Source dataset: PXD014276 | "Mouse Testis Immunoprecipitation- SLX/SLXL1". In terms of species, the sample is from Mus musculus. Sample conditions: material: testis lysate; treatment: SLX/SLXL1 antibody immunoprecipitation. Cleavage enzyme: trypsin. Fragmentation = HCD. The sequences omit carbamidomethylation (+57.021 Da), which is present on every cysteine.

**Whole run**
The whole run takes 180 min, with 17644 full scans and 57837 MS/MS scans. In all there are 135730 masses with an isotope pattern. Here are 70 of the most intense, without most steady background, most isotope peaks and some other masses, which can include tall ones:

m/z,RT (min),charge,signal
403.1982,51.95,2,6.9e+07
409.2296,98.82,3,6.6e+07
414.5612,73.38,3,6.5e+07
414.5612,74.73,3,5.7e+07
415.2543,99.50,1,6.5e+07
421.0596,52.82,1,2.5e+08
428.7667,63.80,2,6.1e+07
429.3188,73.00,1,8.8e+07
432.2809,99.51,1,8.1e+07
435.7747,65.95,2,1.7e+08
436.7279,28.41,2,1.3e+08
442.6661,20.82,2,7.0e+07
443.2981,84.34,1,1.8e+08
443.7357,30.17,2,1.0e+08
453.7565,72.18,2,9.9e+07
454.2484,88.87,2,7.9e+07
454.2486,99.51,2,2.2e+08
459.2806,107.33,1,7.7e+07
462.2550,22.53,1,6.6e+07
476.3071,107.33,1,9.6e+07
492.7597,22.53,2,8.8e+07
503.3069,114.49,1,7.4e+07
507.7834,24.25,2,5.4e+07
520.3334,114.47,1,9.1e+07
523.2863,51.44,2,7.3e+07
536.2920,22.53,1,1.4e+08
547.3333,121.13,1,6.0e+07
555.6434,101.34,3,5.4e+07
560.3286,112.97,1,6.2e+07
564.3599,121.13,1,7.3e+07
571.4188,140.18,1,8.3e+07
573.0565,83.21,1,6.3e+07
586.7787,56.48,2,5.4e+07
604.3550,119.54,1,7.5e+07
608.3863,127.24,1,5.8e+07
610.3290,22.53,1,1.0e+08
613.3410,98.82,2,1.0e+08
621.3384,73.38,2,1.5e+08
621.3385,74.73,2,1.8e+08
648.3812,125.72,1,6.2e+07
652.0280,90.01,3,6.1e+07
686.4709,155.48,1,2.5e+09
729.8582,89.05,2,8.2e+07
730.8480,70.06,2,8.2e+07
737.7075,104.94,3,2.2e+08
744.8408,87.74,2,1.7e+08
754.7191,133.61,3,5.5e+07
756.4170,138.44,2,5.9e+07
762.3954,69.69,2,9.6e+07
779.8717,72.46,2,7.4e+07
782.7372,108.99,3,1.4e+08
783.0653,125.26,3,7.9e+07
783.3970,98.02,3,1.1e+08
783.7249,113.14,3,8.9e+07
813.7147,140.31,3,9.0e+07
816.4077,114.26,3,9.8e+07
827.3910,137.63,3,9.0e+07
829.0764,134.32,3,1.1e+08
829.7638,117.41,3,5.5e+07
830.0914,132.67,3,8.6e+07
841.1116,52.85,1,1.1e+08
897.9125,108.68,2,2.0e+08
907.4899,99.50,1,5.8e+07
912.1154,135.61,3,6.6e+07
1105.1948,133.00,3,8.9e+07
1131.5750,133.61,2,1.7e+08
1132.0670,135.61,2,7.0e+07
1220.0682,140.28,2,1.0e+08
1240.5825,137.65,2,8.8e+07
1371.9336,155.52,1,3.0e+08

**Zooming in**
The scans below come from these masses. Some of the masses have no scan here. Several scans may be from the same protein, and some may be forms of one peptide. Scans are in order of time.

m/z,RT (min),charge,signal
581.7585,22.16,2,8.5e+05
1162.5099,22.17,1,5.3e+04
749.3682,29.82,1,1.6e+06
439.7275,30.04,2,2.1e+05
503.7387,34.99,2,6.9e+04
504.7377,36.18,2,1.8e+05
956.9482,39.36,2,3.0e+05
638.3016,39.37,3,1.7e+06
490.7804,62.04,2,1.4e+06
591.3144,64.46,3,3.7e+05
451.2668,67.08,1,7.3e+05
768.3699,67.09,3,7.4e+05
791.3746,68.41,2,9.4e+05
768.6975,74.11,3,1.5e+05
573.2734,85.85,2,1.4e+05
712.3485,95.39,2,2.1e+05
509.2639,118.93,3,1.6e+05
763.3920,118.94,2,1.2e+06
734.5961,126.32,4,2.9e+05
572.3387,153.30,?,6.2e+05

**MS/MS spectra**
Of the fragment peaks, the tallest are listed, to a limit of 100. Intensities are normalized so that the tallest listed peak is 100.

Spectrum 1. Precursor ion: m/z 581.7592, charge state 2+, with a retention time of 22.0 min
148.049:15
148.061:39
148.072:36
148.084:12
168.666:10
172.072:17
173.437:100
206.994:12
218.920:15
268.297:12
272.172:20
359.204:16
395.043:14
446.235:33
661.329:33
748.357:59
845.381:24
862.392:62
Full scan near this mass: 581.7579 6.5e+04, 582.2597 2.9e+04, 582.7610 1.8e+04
Interpreted peaks: 272.172 = y2 +PR; 359.204 = y3 +S; 446.235 = y4 +S; 661.329 = y6 +SQ; 748.357 = y7 +S; 862.392 = y8 +N; 845.381 = y8-NH3
Rank 1: DGQNSSQSSPR
Chance of being right: 99%
Protein: F-actin-uncapping protein LRRC16A (Carmil1, Q6EDY6)

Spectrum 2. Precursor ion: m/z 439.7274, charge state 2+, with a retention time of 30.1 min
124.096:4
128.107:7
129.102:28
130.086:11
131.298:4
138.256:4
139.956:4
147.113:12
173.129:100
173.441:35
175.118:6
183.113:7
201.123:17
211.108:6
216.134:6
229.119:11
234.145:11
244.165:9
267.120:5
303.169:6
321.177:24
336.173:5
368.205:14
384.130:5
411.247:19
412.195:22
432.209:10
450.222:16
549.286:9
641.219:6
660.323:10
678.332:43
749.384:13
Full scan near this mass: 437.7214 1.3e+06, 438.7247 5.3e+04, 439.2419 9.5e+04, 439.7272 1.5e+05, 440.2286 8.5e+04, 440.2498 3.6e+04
Interpreted peaks: 147.113 = y1 +K; 234.145 = y2 +S; 321.177 = y3 +S; 450.222 = y4 +E; 549.286 = y5 +V; 678.332 = y6 +E; 201.123 = b2 +TV; 129.102 = y1-H2O; 130.086 = y1-NH3; 216.134 = y2-H2O; 303.169 = y3-H2O; 432.209 = y4-H2O; 660.323 = y6-H2O; 183.113 = b2-H2O; 173.129 = a2; 211.108 = internal-VE-H2O; 229.119 = internal-VE
Rank 1: TVEVESSK
Chance of being right: 99%
Protein: Kinesin-like protein KIFC3 (Kifc3, O35231)

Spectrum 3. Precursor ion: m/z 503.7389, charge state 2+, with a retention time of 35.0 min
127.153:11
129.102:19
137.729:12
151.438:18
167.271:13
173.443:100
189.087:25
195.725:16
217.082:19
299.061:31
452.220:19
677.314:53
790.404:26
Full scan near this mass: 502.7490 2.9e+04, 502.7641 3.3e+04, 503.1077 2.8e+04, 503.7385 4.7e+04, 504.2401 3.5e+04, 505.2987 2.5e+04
Interpreted peaks: 677.314 = y7; 790.404 = y8 +L; 217.082 = b2 +SE; 129.102 = y1-H2O; 189.087 = a2
Rank 1: SELGGTDAEK
Chance of being right: 60%
Protein: Kinesin-like protein KIFC3 (Kifc3, O35231), if the peptide is right

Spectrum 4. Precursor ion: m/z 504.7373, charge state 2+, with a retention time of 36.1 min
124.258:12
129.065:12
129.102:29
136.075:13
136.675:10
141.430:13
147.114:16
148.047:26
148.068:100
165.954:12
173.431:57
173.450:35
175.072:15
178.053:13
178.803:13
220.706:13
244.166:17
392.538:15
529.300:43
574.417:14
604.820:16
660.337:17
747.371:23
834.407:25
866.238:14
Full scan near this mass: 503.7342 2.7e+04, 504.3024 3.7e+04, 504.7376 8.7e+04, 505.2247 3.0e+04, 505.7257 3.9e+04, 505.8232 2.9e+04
Interpreted peaks: 147.114 = y1 +K; 244.166 = y2 +P; 529.300 = y5 +PTS; 660.337 = y6 +M; 747.371 = y7 +S; 834.407 = y8 +S; 175.072 = b2 +SS; 129.102 = y1-H2O
Rank 1: SSSSMPTSPK
Chance of being right: 99%
Protein: F-actin-uncapping protein LRRC16A (Carmil1, Q6EDY6)

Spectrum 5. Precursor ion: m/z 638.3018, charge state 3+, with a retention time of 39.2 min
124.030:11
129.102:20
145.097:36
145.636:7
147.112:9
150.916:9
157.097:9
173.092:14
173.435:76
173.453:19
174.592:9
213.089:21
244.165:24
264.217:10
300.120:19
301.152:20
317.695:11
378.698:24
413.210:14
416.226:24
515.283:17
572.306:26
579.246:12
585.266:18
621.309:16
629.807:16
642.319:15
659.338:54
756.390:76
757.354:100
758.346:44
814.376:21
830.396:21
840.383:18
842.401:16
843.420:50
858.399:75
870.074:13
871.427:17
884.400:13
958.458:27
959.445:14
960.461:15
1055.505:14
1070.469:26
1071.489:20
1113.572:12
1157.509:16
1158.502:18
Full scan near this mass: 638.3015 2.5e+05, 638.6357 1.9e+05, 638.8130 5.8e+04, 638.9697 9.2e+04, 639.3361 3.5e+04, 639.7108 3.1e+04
Interpreted peaks: 147.112 = y1 +K; 244.165 = y2 +P; 515.283 = y5 +PSS; 572.306 = y6 +G; 659.338 = y7 +S; 756.390 = y8 +P; 378.698 = y8++; 843.420 = y9 +S; 958.458 = y10 +D; 1055.505 = y11 +P; 173.092 = b2 +TA; 416.226 = b4 +SR; 642.319 = b6 +PE; 757.354 = b7 +D; 858.399 = b8 +T; 1070.469 = b10 +PD; 1157.509 = b11 +S; 129.102 = y1-H2O; 157.097 = y3-H2O++; 413.210 = y9-H2O++; 840.383 = b8-H2O; 145.097 = a2; 830.396 = a8; 213.089 = internal-PD; 300.120 = internal-PDS
Rank 1: TASRPEDTPDSPSGPSSPK
Chance of being right: 99%
Protein: F-actin-uncapping protein LRRC16A (Carmil1, Q6EDY6)

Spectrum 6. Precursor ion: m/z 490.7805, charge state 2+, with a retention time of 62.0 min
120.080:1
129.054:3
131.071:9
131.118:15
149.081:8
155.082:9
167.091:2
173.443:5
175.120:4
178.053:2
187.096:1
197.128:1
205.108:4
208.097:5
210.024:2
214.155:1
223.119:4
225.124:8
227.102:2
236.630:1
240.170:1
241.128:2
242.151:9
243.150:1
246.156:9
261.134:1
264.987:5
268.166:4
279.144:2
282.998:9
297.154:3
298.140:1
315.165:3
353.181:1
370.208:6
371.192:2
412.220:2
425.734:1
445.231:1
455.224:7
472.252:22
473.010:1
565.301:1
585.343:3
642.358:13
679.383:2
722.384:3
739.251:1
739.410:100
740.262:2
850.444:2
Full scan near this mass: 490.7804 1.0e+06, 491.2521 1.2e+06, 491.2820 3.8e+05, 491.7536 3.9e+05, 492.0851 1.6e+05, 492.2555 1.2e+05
Interpreted peaks: 175.120 = y1 +R; 246.156 = y2 +A; 472.252 = y4 +PE; 236.630 = y4++; 585.343 = y5 +L; 642.358 = y6 +G; 739.410 = y7 +P; 370.208 = y7++; 242.151 = b2 +LQ; 455.224 = y4-NH3; 722.384 = y7-NH3; 850.444 = y8-NH3; 225.124 = b2-NH3; 214.155 = a2; 155.082 = internal-PG; 227.102 = internal-PE; 268.166 = internal-PGL; 298.140 = internal-PEA; 565.301 = internal-PGLPEA
Rank 1: LQPGLPEAR
Chance of being right: 99%
Protein: F-actin-uncapping protein LRRC16A (Carmil1, Q6EDY6)

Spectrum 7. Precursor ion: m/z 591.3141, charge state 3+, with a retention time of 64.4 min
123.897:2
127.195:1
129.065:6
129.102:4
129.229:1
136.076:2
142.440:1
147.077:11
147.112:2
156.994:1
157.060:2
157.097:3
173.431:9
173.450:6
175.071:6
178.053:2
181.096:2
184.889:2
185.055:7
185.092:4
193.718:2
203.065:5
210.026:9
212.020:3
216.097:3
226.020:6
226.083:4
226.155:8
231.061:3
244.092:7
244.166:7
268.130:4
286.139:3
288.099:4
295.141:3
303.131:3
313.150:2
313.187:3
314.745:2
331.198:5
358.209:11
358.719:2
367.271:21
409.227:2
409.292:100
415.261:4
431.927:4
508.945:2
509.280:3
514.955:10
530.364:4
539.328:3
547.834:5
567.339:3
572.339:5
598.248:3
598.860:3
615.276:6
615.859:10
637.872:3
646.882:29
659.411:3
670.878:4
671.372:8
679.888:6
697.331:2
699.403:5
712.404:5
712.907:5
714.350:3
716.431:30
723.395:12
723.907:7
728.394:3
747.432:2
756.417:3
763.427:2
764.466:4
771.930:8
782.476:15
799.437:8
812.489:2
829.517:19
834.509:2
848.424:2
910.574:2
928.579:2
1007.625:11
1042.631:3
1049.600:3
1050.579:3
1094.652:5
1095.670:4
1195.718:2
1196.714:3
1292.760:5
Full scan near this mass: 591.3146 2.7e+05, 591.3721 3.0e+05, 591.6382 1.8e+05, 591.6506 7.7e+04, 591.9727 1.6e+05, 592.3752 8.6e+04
Relative to scan 4, this peptide measures about 763.46 Da heavier. The peaks in common include scan 4's b2, y1 and y2. Moved by the same mass: that scan's y5 to 1292.760 (y12 here).
Interpreted peaks: 147.112 = y1 +K; 244.166 = y2 +P; 331.198 = y3 +S; 572.339 = y5 +LQ; 782.476 = y7 +PL; 910.574 = y8 +K; 1007.625 = y9 +P; 1094.652 = y10 +S; 547.834 = y10++; 1195.718 = y11 +T; 1292.760 = y12 +P; 646.882 = y12++; 712.404 = y13++ +M; 799.437 = y15++ +SS; 175.071 = b2 +SS; 129.102 = y1-H2O; 226.155 = y2-H2O; 313.187 = y3-H2O; 157.097 = y3-H2O++; 764.466 = y7-H2O; 637.872 = y12-H2O++; 157.060 = b2-H2O; 244.092 = b3-H2O; 147.077 = a2; 268.130 = internal-PTS-H2O; 286.139 = internal-PTS; 295.141 = internal-QSP-H2O; 313.150 = internal-QSP; 712.907 = y13++ 13C; 1196.714 = y11 13C
Rank 1: SSSSMPTSPKPLLQSPK
Chance of being right: 99%
Protein: F-actin-uncapping protein LRRC16A (Carmil1, Q6EDY6)

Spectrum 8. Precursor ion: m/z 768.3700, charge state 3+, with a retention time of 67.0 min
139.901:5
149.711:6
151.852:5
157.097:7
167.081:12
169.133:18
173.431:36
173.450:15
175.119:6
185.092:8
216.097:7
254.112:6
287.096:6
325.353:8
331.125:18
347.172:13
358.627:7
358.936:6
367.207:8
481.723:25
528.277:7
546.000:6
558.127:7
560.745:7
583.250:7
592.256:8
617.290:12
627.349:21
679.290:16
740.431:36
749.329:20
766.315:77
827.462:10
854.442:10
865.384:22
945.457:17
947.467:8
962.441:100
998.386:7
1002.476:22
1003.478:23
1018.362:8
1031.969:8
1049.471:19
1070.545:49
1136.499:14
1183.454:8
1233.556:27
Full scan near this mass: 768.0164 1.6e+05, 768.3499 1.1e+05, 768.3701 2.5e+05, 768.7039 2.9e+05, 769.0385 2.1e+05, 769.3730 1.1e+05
Interpreted peaks: 175.119 = y1 +R; 679.290 = y5; 766.315 = y6 +S; 865.384 = y7 +V; 962.441 = y8 +P; 481.723 = y8++; 1049.471 = y9 +S; 1136.499 = y10 +S; 1233.556 = y11 +P; 528.277 = b5; 627.349 = b6 +V; 740.431 = b7 +I; 827.462 = b8 +S; 1070.545 = b10 +QD; 157.097 = internal-PS-CO; 167.081 = internal-PS-H2O; 185.092 = internal-PS; 216.097 = internal-SQ; 331.125 = internal-SQD
Rank 1: KLGNDVISQDPSSPVSCNTER
Chance of being right: 99%
Protein: F-actin-uncapping protein LRRC16A (Carmil1, Q6EDY6)

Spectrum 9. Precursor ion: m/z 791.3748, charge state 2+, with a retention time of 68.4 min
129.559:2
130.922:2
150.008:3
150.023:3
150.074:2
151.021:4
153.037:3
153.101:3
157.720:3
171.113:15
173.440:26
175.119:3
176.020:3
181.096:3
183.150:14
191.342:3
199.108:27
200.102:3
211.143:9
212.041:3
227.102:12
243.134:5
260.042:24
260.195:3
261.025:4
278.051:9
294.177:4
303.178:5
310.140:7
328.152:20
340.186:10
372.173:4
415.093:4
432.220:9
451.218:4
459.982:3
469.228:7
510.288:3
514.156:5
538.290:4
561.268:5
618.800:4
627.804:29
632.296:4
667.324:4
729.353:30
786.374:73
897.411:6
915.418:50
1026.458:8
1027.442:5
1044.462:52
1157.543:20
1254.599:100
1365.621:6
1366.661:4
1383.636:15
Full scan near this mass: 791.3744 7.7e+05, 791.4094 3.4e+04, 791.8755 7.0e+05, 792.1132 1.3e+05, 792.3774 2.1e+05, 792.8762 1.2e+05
Interpreted peaks: 175.119 = y1 +R; 303.178 = y3 +AG; 432.220 = y4 +E; 561.268 = y5 +E; 632.296 = y6 +A; 729.353 = y7 +P; 786.374 = y8 +G; 915.418 = y9 +E; 1044.462 = y10 +E; 1157.543 = y11 +L; 1254.599 = y12 +P; 627.804 = y12++; 1383.636 = y13 +E; 199.108 = b2 +TP; 328.152 = b3 +E; 538.290 = b5 +PL; 667.324 = b6 +E; 897.411 = y9-H2O; 1026.458 = y10-H2O; 1027.442 = y10-NH3; 618.800 = y12-H2O++; 1365.621 = y13-H2O; 181.096 = b2-H2O; 310.140 = b3-H2O; 171.113 = a2; 183.150 = internal-PL-CO; 211.143 = internal-PL; 227.102 = internal-PE; 243.134 = internal-LE; 340.186 = internal-EPL; 469.228 = internal-EPLE
Rank 1: TPEPLEEGPAEEAGR
Chance of being right: 99%
Protein: F-actin-uncapping protein LRRC16A (Carmil1, Q6EDY6)

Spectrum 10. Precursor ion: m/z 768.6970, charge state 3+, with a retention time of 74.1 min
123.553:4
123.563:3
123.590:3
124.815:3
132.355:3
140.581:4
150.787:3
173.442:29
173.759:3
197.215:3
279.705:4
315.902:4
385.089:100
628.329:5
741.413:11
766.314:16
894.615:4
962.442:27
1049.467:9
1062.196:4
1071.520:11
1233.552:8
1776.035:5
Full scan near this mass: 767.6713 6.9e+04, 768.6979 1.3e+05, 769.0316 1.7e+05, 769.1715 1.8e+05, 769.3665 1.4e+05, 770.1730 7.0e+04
Compared with scan 8, the neutral mass is about 0.98 Da heavier. The peaks in common include scan 8's y6, y8, y9 and y11. Moved by the same mass: scan 8's b6 to 628.329, b7 to 741.413.
Interpreted peaks: 766.314 = y6; 962.442 = y8 +PV; 1049.467 = y9 +S; 1233.552 = y11 +PS; 628.329 = b6; 741.413 = b7 +I
Rank 1: KLGN[+0.9840]DVISQDPSSPVSCNTER
Chance of being right: 80%
Protein: F-actin-uncapping protein LRRC16A (Carmil1, Q6EDY6), if the peptide is right

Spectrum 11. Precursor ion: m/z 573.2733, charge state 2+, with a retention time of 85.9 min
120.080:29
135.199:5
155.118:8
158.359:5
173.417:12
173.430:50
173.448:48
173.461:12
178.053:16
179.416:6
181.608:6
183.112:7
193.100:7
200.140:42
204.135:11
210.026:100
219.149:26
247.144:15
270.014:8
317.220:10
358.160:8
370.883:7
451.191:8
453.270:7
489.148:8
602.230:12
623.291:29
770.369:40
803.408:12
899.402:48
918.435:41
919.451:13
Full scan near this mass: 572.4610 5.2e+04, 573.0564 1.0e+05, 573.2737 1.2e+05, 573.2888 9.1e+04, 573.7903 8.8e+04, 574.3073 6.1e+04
Interpreted peaks: 623.291 = y5; 770.369 = y6 +F; 899.402 = y7 +E; 247.144 = b2 +VF; 219.149 = a2; 120.080 = imm. F
Rank 1: VFEFGYNNR
Chance of being right: 90%
Protein: Kinesin-like protein KIFC3 (Kifc3, O35231)

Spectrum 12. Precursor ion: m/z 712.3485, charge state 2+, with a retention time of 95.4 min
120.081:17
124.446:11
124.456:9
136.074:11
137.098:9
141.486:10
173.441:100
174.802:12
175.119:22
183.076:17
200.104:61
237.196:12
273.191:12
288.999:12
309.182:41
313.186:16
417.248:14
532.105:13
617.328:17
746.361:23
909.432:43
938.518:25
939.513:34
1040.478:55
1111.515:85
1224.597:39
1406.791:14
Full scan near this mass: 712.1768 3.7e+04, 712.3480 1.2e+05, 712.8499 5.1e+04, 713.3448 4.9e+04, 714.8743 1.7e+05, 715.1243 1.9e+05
Interpreted peaks: 175.119 = y1 +R; 417.248 = y3 +LE; 617.328 = y5 +AE; 746.361 = y6 +E; 909.432 = y7 +Y; 1040.478 = y8 +M; 1111.515 = y9 +A; 1224.597 = y10 +I; 200.104 = b2 +AQ; 313.186 = b3 +I; 183.076 = b2-NH3; 136.074 = imm. Y
Rank 1: AQIAMYEAELER
Chance of being right: 99%
Protein: Kinesin-like protein KIFC3 (Kifc3, O35231)

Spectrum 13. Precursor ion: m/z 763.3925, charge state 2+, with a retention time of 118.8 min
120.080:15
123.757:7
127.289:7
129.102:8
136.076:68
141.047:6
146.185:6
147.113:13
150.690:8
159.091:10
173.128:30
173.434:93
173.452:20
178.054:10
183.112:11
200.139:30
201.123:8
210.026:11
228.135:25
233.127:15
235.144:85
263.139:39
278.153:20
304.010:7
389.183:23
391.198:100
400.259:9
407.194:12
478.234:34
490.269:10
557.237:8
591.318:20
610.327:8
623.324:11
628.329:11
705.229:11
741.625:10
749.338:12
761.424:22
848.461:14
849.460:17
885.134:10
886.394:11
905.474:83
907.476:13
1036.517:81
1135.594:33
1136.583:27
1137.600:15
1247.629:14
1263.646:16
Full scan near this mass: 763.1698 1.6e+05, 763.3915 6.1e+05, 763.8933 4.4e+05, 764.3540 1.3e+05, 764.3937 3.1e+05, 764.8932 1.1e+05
Interpreted peaks: 147.113 = y1 +K; 278.153 = y2 +M; 407.194 = y3 +E; 478.234 = y4 +A; 591.318 = y5 +L; 761.424 = y7 +GL; 848.461 = y8 +S; 905.474 = y9 +G; 1036.517 = y10 +M; 1135.594 = y11 +V; 1263.646 = y12 +Q; 263.139 = b2 +YV; 391.198 = b3 +Q; 490.269 = b4 +V; 129.102 = y1-H2O; 389.183 = y3-H2O; 623.324 = y12-H2O++; 235.144 = a2; 200.139 = internal-VQ-CO; 228.135 = internal-VQ; 136.076 = imm. Y
Rank 1: YVQVMGSGLLAEMK
Chance of being right: 99%
Protein: F-actin-uncapping protein LRRC16A (Carmil1, Q6EDY6)

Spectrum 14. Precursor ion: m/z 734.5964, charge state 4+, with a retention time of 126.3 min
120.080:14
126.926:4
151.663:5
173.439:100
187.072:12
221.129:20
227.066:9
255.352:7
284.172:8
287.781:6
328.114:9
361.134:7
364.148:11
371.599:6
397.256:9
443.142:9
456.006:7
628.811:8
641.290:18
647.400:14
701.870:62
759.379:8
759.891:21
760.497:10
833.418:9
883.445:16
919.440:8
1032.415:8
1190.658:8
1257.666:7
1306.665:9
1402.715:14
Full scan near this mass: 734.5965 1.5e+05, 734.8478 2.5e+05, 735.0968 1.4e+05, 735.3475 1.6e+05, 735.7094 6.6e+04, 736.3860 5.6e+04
Interpreted peaks: 284.172 = y2 +HK; 397.256 = y3 +L; 647.400 = y5 +HL; 1190.658 = y10; 701.870 = y12++ +PD; 759.379 = y13++ +D; 883.445 = y15++ +TF; 227.066 = b2-H2O; 328.114 = internal-DPD; 364.148 = internal-TFD; 443.142 = internal-DPDD; 120.080 = imm. F
Rank 1: EDGEGPEATNAVTFDPDDDSIIHLLHK
Chance of being right: 90%
Protein: Kinesin-like protein KIFC3 (Kifc3, O35231)

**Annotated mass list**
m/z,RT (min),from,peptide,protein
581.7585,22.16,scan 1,DGQNSSQSSPR,Carmil1
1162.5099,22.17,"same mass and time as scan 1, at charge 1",DGQNSSQSSPR,Carmil1
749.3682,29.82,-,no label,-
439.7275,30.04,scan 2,TVEVESSK,Kifc3
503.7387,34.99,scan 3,SELGGTDAEK (uncertain),"Kifc3, if the peptide is right"
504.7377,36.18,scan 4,SSSSMPTSPK,Carmil1
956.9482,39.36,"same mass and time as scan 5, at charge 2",TASRPEDTPDSPSGPSSPK,Carmil1
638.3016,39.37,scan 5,TASRPEDTPDSPSGPSSPK,Carmil1
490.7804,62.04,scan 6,LQPGLPEAR,Carmil1
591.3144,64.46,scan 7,SSSSMPTSPKPLLQSPK,Carmil1
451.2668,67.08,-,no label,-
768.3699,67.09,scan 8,KLGNDVISQDPSSPVSCNTER,Carmil1
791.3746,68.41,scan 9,TPEPLEEGPAEEAGR,Carmil1
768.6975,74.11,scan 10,KLGN[+0.9840]DVISQDPSSPVSCNTER (uncertain),"Carmil1, if the peptide is right"
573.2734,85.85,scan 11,VFEFGYNNR,Kifc3
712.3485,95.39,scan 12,AQIAMYEAELER,Kifc3
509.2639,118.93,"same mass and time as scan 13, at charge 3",YVQVMGSGLLAEMK,Carmil1
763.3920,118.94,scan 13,YVQVMGSGLLAEMK,Carmil1
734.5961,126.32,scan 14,EDGEGPEATNAVTFDPDDDSIIHLLHK,Kifc3
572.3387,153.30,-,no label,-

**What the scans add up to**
- Scans 1, 4, 5, 6, 7, 8, 9 and 13: 8 peptides of F-actin-uncapping protein LRRC16A (Carmil1, Q6EDY6). These scans cover residues 1130-1144, 1160-1173, 1186-1206, 1216-1224, 1248-1264, 1279-1297 and 1315-1325 of its 1374 residues. Scan 10 may belong here too.
- Scans 2, 11, 12 and 14: 4 peptides of Kinesin-like protein KIFC3 (Kifc3, O35231). These scans cover residues 258-265, 310-321, 456-482 and 623-631 of its 824 residues. Scan 3 may belong here too.